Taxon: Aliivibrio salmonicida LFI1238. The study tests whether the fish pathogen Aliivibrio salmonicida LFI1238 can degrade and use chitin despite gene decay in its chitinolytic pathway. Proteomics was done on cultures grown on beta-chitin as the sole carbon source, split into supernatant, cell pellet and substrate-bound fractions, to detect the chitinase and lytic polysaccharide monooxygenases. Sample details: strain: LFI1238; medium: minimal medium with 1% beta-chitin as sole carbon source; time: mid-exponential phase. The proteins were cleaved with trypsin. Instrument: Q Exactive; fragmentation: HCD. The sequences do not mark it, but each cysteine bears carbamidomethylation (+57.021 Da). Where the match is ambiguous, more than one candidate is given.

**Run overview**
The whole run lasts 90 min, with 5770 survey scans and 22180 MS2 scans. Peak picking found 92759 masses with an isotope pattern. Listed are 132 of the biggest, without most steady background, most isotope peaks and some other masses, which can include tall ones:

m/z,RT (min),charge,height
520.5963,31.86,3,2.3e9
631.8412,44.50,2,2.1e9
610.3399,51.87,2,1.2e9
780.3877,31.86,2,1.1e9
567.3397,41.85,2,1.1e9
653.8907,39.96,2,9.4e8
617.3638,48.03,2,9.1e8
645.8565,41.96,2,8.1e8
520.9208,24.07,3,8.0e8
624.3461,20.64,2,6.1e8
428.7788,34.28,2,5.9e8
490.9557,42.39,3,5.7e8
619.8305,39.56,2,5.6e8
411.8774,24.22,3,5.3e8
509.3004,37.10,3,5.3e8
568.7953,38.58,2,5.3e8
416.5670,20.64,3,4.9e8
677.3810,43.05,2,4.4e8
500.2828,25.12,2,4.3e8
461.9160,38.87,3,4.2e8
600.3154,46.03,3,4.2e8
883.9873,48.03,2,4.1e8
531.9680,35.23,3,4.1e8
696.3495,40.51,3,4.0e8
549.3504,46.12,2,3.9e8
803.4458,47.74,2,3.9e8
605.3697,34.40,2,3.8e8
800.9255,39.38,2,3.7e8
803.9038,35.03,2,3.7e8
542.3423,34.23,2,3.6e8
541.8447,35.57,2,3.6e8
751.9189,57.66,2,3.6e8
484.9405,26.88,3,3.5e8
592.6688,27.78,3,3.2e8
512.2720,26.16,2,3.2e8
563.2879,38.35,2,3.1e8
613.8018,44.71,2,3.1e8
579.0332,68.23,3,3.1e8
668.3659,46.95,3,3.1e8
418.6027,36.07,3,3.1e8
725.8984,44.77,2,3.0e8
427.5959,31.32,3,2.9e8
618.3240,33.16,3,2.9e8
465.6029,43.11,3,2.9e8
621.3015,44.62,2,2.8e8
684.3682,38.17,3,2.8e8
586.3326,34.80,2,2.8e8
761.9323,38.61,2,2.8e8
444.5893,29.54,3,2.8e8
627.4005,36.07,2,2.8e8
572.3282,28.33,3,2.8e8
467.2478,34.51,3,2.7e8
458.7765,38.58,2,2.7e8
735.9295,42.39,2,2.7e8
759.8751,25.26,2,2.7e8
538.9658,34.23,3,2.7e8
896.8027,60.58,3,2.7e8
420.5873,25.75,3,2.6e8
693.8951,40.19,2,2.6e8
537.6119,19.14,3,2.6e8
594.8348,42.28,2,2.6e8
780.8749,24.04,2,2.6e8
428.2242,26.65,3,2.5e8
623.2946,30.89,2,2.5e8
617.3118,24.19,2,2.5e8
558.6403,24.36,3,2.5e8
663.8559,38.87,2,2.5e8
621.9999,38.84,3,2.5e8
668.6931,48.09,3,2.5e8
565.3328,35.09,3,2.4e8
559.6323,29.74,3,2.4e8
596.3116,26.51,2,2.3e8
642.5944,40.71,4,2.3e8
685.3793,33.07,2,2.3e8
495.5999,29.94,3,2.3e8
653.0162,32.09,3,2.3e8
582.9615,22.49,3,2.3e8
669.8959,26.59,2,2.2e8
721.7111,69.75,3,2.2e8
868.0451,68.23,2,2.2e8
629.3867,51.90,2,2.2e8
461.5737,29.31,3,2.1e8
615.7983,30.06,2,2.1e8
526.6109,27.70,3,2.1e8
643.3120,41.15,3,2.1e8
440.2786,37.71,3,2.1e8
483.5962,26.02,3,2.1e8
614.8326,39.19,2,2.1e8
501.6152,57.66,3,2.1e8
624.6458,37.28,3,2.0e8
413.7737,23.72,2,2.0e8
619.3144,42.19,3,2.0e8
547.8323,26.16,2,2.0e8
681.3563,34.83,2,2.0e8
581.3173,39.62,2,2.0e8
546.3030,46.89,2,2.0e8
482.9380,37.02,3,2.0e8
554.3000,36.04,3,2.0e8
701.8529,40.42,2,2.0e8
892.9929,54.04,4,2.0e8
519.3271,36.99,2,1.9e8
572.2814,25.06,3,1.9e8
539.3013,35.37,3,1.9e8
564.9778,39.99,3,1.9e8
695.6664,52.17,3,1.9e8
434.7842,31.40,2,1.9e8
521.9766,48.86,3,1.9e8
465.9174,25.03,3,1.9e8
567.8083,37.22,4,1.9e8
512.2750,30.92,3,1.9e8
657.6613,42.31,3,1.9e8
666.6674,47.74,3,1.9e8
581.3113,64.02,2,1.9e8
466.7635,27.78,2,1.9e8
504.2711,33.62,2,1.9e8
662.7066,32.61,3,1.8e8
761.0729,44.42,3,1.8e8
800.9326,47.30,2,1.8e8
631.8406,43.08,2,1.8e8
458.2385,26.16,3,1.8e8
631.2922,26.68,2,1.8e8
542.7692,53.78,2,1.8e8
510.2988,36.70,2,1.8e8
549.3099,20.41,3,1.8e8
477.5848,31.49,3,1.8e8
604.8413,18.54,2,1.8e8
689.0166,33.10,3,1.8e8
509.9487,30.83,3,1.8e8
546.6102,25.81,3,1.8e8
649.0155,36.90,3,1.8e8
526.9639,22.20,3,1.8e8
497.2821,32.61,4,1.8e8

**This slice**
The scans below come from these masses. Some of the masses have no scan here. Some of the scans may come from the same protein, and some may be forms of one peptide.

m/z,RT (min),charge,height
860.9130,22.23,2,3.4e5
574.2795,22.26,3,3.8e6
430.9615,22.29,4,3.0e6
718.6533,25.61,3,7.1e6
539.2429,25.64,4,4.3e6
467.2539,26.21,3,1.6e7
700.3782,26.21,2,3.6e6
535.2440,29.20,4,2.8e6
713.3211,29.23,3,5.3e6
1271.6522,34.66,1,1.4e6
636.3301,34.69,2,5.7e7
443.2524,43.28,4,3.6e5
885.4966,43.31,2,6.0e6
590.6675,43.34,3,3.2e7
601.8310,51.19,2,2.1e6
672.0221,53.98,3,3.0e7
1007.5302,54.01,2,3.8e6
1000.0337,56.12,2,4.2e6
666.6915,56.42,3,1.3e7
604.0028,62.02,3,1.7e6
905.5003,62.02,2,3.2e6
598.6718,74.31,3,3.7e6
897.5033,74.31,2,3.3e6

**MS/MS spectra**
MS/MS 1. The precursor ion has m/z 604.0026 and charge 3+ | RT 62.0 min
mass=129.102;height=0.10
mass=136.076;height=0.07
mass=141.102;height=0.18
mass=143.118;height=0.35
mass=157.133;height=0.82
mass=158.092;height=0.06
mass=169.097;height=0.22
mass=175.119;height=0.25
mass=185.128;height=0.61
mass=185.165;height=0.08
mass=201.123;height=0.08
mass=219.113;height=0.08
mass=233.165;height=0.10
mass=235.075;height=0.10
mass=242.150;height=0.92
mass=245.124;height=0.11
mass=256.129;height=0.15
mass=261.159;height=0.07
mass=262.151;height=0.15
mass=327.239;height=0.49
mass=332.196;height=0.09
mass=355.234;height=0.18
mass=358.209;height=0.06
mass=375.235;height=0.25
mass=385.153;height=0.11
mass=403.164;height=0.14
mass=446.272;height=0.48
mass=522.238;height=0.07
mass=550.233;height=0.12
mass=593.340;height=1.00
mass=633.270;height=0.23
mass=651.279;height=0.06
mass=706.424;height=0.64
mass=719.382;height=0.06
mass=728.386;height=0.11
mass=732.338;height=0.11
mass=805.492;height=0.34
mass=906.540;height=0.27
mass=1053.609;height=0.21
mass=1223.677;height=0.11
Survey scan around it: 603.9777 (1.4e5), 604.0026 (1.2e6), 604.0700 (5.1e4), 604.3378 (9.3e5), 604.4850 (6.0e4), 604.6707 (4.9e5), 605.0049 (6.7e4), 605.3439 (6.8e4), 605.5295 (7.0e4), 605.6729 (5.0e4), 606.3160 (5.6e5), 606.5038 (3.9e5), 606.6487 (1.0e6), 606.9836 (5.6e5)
Match: AIGIPASM[Oxidation]FTVIFALSR
ID confidence: secure
Labelled peaks: 175.119: y1, 262.151: y2, 375.235: y3, 446.272: y4, 593.340: y5, 706.424: y6, 805.492: y7, 906.540: y8, 1053.609: y9, 728.386: y13(2+), 185.128: b2, 242.150: b3, 355.234: b4, 158.092: y1-NH3, 245.124: y2-NH3, 358.209: y3-NH3, 1223.677: y11-CH4SO, 719.382: y13-H2O(2+), 157.133: a2, 327.239: a4, 141.102: int. PA-CO, 169.097: int. PA, 201.123: int. TV, 219.113: int. FA, 233.165: int. IF-CO, 235.075: int. SM[Oxidation], 256.129: int. PAS, 261.159: int. IF, 332.196: int. IFA, 403.164: int. PASM[Oxidation], 550.233: int. PASM[Oxidation]F, 651.279: int. PASM[Oxidation]FT

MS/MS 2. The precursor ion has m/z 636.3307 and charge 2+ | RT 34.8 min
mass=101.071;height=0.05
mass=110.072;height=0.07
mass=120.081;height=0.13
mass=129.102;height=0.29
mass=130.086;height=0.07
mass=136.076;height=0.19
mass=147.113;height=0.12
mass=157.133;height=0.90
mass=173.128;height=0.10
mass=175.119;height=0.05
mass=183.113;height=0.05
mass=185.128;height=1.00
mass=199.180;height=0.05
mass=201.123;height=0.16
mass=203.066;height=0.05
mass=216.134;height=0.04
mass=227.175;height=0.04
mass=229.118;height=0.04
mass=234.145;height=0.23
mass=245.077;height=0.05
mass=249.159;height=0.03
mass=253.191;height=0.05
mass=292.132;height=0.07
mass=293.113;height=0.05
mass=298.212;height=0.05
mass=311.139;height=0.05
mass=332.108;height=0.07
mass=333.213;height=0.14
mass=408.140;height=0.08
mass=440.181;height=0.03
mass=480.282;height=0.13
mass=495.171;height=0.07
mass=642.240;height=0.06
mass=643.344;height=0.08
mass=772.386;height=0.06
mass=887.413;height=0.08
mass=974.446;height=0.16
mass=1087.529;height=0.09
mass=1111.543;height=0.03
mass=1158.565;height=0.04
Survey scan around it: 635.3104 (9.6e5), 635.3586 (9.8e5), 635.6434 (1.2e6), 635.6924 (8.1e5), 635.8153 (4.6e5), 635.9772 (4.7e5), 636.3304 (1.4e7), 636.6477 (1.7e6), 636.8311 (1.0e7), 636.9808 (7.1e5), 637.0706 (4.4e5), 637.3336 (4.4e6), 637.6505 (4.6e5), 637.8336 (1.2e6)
Match: IALSDEYFVSK
ID confidence: secure
Labelled peaks: 147.113: y1, 234.145: y2, 333.213: y3, 480.282: y4, 643.344: y5, 772.386: y6, 887.413: y7, 974.446: y8, 1087.529: y9, 1158.565: y10, 185.128: b2, 298.212: b3, 129.102: y1-H2O, 130.086: y1-NH3, 216.134: y2-H2O, 157.133: a2, 173.128: int. LS-CO, 183.113: int. LS-H2O, 201.123: int. LS, 203.066: int. SD, 245.077: int. DE, 293.113: int. EY, 311.139: int. YF, 332.108: int. SDE, 408.140: int. DEY, 440.181: int. EYF, 495.171: int. SDEY, 120.081: imm(F), 136.076: imm(Y)

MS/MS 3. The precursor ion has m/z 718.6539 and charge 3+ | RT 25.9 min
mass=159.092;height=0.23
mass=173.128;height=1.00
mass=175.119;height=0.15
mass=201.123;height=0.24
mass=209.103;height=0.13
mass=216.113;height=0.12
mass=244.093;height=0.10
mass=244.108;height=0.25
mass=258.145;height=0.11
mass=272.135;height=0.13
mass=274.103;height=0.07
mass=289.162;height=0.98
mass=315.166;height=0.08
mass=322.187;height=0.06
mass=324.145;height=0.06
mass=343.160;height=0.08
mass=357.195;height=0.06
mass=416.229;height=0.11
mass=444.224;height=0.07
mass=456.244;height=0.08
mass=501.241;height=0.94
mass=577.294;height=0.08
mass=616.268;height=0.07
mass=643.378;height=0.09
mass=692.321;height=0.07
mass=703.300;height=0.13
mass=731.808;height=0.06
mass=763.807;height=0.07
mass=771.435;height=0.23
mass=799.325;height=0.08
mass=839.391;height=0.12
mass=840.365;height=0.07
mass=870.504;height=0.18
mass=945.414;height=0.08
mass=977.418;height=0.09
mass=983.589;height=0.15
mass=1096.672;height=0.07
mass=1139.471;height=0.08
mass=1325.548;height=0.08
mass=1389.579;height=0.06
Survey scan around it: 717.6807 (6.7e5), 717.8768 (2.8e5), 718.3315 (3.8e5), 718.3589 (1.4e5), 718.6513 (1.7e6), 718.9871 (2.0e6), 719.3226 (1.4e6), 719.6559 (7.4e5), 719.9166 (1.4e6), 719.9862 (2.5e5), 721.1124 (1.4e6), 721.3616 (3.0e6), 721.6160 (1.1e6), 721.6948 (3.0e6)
Match: TVGWIAHWSEM[Oxidation]HSDPDNR
ID confidence: secure
Labelled peaks: 175.119: y1, 289.162: y2, 501.241: y4, 616.268: y5, 703.300: y6, 840.365: y7, 763.807: y12(2+), 799.325: y13(2+), 977.418: y16(2+), 201.123: b2, 258.145: b3, 444.224: b4, 272.135: y2-NH3, 1139.471: y10-CH4SO, 1325.548: y11-CH4SO, 731.808: y12-CH4SO(2+), 945.414: y16-CH4SO(2+), 173.128: a2, 416.229: a4, 209.103: int. AH, 216.113: int. GW-CO, 244.108: int. GW, 322.187: int. IAH, 324.145: int. HW, 357.195: int. GWI, 159.092: imm(W)

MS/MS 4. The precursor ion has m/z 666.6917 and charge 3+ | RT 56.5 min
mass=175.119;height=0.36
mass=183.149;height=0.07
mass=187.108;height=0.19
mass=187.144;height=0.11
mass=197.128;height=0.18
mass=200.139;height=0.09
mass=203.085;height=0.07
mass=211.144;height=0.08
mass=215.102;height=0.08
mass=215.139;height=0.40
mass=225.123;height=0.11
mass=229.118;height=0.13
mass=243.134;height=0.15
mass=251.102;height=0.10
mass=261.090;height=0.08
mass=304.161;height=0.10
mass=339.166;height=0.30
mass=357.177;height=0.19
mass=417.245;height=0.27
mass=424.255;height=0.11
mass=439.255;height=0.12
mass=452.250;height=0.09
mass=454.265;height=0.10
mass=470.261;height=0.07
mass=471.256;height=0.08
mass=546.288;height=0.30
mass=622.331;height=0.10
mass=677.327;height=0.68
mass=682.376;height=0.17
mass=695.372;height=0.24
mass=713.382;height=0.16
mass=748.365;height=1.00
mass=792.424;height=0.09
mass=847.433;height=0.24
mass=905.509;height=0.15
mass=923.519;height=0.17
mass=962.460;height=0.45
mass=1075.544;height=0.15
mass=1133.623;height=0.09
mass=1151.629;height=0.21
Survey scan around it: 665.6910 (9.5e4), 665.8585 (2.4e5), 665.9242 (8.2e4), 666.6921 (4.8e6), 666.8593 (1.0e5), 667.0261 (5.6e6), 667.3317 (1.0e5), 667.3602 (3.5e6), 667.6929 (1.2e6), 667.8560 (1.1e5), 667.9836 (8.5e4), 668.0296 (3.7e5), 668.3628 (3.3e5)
Match: ELNIKDPLLDVAMELER
ID confidence: secure
Labelled peaks: 175.119: y1, 304.161: y2, 417.245: y3, 546.288: y4, 677.327: y5, 339.166: y5(2+), 748.365: y6, 847.433: y7, 962.460: y8, 1075.544: y9, 243.134: b2, 357.177: b3, 470.261: b4, 713.382: b6, 923.519: b8, 1151.629: b10, 225.123: b2-H2O, 452.250: b4-H2O, 695.372: b6-H2O, 792.424: b7-H2O, 905.509: b8-H2O, 1133.623: b10-H2O, 215.139: a2, 183.149: int. PL-CO, 187.108: int. DV-CO, 203.085: int. AM, 211.144: int. PL, 215.102: int. DV, 229.118: int. LD, 261.090: int. ME, 439.255: int. DPLL, 454.265: int. IKDP, 471.256: int. NIKD

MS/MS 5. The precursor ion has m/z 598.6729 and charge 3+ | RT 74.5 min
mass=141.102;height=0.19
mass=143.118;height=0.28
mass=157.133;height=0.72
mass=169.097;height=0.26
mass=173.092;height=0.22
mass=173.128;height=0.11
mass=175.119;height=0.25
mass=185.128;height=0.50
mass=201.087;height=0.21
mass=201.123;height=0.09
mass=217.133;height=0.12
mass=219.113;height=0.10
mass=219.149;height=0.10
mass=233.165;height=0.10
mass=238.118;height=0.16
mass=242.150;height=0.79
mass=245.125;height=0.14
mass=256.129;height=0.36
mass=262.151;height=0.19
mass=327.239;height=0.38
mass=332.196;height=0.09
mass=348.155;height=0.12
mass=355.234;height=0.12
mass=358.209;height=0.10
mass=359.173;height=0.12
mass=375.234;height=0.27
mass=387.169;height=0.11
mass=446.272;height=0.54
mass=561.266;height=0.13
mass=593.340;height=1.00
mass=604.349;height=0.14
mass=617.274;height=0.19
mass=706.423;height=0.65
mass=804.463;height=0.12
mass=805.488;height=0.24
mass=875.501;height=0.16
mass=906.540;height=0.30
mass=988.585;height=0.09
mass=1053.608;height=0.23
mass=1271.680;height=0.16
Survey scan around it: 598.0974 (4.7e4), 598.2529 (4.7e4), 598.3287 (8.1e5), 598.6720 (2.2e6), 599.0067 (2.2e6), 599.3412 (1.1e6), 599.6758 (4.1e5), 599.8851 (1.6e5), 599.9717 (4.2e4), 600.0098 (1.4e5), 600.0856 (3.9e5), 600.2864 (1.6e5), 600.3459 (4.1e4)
Relative to scan 1, the neutral mass is about 15.99 Da lighter. Recurring here: that scan's y2, y3, y4, y5, y6, y7, y8 and y9.
Match: AIGIPASMFTVIFALSR
ID confidence: secure
Labelled peaks: 175.119: y1, 262.151: y2, 375.234: y3, 446.272: y4, 593.340: y5, 706.423: y6, 805.488: y7, 906.540: y8, 1053.608: y9, 1271.680: y11, 185.128: b2, 242.150: b3, 355.234: b4, 245.125: y2-NH3, 358.209: y3-NH3, 157.133: a2, 327.239: a4, 141.102: int. PA-CO, 169.097: int. PA, 173.128: int. TV-CO, 201.123: int. TV, 219.113: int. FA, 238.118: int. PAS-H2O, 256.129: int. PAS, 332.196: int. IFA, 387.169: int. PASM

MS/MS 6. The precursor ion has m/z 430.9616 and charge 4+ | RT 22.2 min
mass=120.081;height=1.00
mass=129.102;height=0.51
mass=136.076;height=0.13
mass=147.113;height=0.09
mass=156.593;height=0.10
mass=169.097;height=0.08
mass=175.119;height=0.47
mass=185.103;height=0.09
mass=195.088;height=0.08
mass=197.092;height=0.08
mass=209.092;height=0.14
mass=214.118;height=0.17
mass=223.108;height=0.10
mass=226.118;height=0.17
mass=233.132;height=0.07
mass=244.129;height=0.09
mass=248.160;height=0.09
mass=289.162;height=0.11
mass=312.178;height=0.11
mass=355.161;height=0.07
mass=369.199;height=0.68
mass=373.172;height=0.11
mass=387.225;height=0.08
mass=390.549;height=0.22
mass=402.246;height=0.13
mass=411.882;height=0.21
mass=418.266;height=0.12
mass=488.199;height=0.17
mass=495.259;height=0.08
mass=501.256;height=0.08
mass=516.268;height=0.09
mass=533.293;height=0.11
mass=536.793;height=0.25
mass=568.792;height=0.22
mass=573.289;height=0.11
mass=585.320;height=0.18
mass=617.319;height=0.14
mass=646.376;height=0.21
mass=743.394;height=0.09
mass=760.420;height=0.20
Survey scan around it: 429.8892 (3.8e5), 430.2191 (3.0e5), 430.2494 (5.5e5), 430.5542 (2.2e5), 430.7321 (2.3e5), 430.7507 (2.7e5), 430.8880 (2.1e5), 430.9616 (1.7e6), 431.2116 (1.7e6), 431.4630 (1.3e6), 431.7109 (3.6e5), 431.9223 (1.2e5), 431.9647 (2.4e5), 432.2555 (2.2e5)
Match: DKEDPFRLM[Oxidation]GFGHR
ID confidence: secure
Labelled peaks: 175.119: y1, 312.178: y2, 156.593: y2(2+), 369.199: y3, 185.103: y3(2+), 516.268: y4, 573.289: y5, 495.259: y8(2+), 568.792: y9(2+), 617.319: y10(2+), 411.882: y10(3+), 244.129: b2, 373.172: b3, 488.199: b4, 501.256: b8(2+), 536.793: y9-CH4SO(2+), 585.320: y10-CH4SO(2+), 226.118: b2-H2O, 355.161: b3-H2O, 195.088: int. GH, 120.081: imm(F)

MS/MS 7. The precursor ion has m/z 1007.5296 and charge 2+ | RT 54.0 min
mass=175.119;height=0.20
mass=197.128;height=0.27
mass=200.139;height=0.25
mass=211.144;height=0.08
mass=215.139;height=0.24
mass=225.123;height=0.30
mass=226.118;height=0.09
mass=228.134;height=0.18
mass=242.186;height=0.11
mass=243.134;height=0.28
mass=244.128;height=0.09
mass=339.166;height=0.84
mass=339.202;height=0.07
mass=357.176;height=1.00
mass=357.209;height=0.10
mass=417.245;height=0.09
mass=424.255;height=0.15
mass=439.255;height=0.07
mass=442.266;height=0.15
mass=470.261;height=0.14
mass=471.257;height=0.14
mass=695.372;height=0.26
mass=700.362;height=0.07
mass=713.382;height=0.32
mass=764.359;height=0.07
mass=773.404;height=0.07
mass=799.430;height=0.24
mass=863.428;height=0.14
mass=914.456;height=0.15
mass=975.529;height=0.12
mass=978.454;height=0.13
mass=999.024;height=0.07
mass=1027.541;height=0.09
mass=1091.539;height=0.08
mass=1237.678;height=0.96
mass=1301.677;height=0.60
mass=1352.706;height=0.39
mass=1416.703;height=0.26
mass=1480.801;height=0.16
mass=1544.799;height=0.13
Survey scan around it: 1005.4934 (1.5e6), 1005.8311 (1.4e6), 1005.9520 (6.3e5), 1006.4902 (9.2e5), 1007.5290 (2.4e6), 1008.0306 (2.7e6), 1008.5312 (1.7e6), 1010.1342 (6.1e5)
Compared with scan 4, the neutral mass is about 15.99 Da heavier. The peaks in common include scan 4's b2, b3, b4, b6, y1 and y3. Moved by the same mass: that scan's y6 to 764.359, y7 to 863.428, y8 to 978.454, y9 to 1091.539.
Match: ELNIKDPLLDVAM[Oxidation]ELER
ID confidence: secure
Labelled peaks: 175.119: y1, 417.245: y3, 764.359: y6, 863.428: y7, 978.454: y8, 1091.539: y9, 1301.677: y11, 1416.703: y12, 1544.799: y13, 243.134: b2, 357.176: b3, 470.261: b4, 713.382: b6, 700.362: y6-CH4SO, 799.430: y7-CH4SO, 914.456: y8-CH4SO, 1027.541: y9-CH4SO, 1237.678: y11-CH4SO, 1352.706: y12-CH4SO, 1480.801: y13-CH4SO, 225.123: b2-H2O, 339.166: b3-H2O, 695.372: b6-H2O, 215.139: a2, 442.266: a4, 975.529: p-CH4SO(2+), 999.024: p-NH3(2+), 200.139: int. LN-CO, 211.144: int. PL, 228.134: int. LN, 242.186: int. IK, 244.128: int. KD, 439.255: int. DPLL, 471.257: int. NIKD

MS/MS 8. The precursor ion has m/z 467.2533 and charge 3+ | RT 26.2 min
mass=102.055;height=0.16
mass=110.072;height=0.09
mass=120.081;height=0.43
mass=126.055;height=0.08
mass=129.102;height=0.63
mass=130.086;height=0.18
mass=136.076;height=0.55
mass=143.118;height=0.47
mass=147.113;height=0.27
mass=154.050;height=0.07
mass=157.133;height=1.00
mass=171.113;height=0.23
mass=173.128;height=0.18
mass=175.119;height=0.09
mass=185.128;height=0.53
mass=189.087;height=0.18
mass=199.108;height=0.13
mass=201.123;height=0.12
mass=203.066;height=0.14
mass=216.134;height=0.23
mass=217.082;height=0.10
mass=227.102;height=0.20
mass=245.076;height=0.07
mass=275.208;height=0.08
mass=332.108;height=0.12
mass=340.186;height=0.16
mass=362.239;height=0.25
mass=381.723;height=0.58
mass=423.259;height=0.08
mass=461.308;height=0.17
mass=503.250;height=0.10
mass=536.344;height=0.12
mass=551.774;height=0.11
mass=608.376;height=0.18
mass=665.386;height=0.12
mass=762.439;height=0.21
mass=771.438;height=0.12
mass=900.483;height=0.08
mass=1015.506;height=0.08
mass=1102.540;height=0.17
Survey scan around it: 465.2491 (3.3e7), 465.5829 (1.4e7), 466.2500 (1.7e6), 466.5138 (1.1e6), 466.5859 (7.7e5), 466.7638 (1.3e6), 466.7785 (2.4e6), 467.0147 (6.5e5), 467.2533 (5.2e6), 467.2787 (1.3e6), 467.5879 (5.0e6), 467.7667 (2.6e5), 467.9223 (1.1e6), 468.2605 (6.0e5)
Relative to scan 2, this peptide measures about 128.09 Da heavier. Shared peaks include that scan's b2 and y1. Shifted by that mass: scan 2's y2 to 362.239 (y3 here), y3 to 461.308 (y4 here), y4 to 608.376 (y5 here), y5 to 771.438 (y6 here), y6 to 900.483 (y7 here).
Match: IALSDEYFVSKK
ID confidence: secure
Labelled peaks: 147.113: y1, 275.208: y2, 362.239: y3, 461.308: y4, 608.376: y5, 771.438: y6, 900.483: y7, 1015.506: y8, 1102.540: y9, 551.774: y9(2+), 185.128: b2, 129.102: y1-H2O, 130.086: y1-NH3, 157.133: a2, 173.128: int. LS-CO, 201.123: int. LS, 203.066: int. SD, 216.134: int. SK, 217.082: int. DE-CO, 245.076: int. DE, 332.108: int. SDE, 102.055: imm(E), 120.081: imm(F), 136.076: imm(Y)

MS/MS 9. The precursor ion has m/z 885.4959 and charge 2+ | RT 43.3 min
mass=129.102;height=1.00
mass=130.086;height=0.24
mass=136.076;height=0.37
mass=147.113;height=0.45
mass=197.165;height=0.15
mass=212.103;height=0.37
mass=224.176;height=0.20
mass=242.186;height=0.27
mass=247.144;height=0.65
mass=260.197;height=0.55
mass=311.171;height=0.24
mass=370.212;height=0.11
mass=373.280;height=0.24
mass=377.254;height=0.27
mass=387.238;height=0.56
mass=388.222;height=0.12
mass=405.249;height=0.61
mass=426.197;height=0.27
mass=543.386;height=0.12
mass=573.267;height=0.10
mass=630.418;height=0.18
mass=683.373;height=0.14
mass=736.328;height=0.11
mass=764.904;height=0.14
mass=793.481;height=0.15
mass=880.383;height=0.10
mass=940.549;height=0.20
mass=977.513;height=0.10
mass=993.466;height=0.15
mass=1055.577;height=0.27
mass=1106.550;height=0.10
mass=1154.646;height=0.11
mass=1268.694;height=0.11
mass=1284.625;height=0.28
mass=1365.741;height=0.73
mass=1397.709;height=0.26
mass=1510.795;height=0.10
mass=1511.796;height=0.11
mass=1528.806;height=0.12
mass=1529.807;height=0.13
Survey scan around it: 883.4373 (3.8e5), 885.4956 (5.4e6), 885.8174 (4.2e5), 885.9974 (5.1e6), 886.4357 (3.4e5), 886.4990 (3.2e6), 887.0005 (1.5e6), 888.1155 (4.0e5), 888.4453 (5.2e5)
Match: KLYPNVDFYSGIILK
ID confidence: secure
Labelled peaks: 147.113: y1, 260.197: y2, 373.280: y3, 543.386: y5, 630.418: y6, 793.481: y7, 940.549: y8, 1055.577: y9, 1154.646: y10, 1268.694: y11, 1365.741: y12, 683.373: y12(2+), 1528.806: y13, 764.904: y13(2+), 242.186: b2, 405.249: b3, 977.513: b8, 1284.625: b11, 1397.709: b12, 1510.795: b13, 129.102: y1-H2O, 130.086: y1-NH3, 224.176: b2-H2O, 387.238: b3-H2O, 388.222: b3-NH3, 377.254: a3, 212.103: int. PN, 311.171: int. PNV, 426.197: int. PNVD, 573.267: int. PNVDF, 736.328: int. PNVDFY, 136.076: imm(Y), 1511.796: b13+i, 1529.807: y13+i

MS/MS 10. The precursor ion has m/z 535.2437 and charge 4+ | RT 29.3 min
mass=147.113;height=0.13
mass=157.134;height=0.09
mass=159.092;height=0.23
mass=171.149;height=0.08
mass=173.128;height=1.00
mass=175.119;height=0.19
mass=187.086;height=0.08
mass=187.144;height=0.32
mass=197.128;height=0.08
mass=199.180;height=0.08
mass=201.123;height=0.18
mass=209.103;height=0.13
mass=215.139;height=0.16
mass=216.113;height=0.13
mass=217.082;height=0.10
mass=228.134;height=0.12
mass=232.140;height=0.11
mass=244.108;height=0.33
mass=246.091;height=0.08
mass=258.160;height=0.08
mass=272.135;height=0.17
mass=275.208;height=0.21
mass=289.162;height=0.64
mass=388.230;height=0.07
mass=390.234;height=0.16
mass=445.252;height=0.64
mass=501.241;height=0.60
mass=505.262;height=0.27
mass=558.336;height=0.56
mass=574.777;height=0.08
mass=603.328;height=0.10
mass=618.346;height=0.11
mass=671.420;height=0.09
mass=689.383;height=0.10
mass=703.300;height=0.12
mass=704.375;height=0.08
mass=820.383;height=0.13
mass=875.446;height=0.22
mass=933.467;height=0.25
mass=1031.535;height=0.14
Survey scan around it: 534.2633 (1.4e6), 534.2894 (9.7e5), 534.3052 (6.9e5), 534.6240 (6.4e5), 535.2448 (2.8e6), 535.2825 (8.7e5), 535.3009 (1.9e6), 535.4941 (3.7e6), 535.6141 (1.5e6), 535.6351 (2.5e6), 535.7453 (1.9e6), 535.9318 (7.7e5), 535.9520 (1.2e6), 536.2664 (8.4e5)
Against scan 3, this peptide measures about 15.99 Da lighter. Recurring here: scan 3's b2, y1, y2, y4 and y6.
Match: TVGWIAHWSEMHSDPDNR
ID confidence: probable
Labelled peaks: 175.119: y1, 289.162: y2, 501.241: y4, 703.300: y6, 201.123: b2, 272.135: y2-NH3, 933.467: b8-H2O, 173.128: a2, 209.103: int. AH, 216.113: int. GW-CO, 217.082: int. SE, 244.108: int. GW, 159.092: imm(W)
Probable co-eluting peptide: YGLQKDDIIIGVNR [z=3] - 388.230: y3, 445.252: y4, 558.336: y5, 671.420: y6, 820.383: b7

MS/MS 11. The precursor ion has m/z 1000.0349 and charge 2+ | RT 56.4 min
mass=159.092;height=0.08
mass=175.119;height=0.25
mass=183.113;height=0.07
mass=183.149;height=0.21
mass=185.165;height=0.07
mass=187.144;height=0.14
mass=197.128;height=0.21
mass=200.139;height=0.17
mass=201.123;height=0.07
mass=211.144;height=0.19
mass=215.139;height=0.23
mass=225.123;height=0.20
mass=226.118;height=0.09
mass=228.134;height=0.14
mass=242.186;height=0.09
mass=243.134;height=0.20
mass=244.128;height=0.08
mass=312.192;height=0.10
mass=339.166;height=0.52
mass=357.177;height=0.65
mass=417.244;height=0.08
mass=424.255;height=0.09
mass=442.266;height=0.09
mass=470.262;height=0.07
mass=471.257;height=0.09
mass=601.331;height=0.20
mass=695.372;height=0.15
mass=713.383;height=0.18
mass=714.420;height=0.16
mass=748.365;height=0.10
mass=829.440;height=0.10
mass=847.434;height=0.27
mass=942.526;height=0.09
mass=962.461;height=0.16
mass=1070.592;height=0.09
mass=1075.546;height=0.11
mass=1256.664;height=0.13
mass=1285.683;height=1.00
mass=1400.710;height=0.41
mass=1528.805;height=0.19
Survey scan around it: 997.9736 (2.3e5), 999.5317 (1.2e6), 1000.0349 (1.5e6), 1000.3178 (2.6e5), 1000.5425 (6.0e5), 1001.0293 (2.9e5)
Match: ELNIKDPLLDVAMELER as its M+1 isotope
ID confidence: secure
Labelled peaks: 175.119: y1, 417.244: y3, 748.365: y6, 847.434: y7, 962.461: y8, 1075.546: y9, 1285.683: y11, 1400.710: y12, 1528.805: y13, 243.134: b2, 357.177: b3, 470.262: b4, 713.383: b6, 225.123: b2-H2O, 339.166: b3-H2O, 695.372: b6-H2O, 215.139: a2, 442.266: a4, 183.149: int. PL-CO, 200.139: int. LN-CO, 211.144: int. PL, 228.134: int. LN, 242.186: int. IK, 244.128: int. KD, 471.257: int. NIKD

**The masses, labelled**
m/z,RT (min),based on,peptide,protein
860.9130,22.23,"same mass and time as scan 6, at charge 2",DKEDPFRLM[Oxidation]GFGHR,gltA
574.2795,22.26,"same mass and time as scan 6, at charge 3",DKEDPFRLM[Oxidation]GFGHR,gltA
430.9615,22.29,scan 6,DKEDPFRLM[Oxidation]GFGHR,gltA
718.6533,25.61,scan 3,TVGWIAHWSEM[Oxidation]HSDPDNR,gltA
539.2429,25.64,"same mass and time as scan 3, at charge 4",TVGWIAHWSEM[Oxidation]HSDPDNR,gltA
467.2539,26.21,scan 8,IALSDEYFVSKK,gltA
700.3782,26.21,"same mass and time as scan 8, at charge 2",IALSDEYFVSKK,gltA
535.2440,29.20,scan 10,TVGWIAHWSEMHSDPDNR,gltA
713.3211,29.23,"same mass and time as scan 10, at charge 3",TVGWIAHWSEMHSDPDNR,gltA
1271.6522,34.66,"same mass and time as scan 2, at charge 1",IALSDEYFVSK,gltA
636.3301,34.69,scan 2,IALSDEYFVSK,gltA
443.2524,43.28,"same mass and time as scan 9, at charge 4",KLYPNVDFYSGIILK,gltA
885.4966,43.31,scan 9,KLYPNVDFYSGIILK,gltA
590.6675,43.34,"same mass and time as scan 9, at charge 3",KLYPNVDFYSGIILK,gltA
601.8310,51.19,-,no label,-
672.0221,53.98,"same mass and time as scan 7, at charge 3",ELNIKDPLLDVAM[Oxidation]ELER,gltA
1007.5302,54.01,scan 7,ELNIKDPLLDVAM[Oxidation]ELER,gltA
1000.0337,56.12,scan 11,ELNIKDPLLDVAMELER as its M+1 isotope,gltA
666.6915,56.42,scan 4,ELNIKDPLLDVAMELER,gltA
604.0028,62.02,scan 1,AIGIPASM[Oxidation]FTVIFALSR,gltA
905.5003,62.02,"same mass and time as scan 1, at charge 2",AIGIPASM[Oxidation]FTVIFALSR,gltA
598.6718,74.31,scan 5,AIGIPASMFTVIFALSR,gltA
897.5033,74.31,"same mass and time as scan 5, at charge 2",AIGIPASMFTVIFALSR,gltA

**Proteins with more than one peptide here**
- Scans 1, 2, 3, 4, 5, 6, 7, 8, 9, 10 and 11: 7 peptides of Citrate synthase (gltA, B6EHU9). These scans cover residues 294-307 and 329-406 of its 429 residues.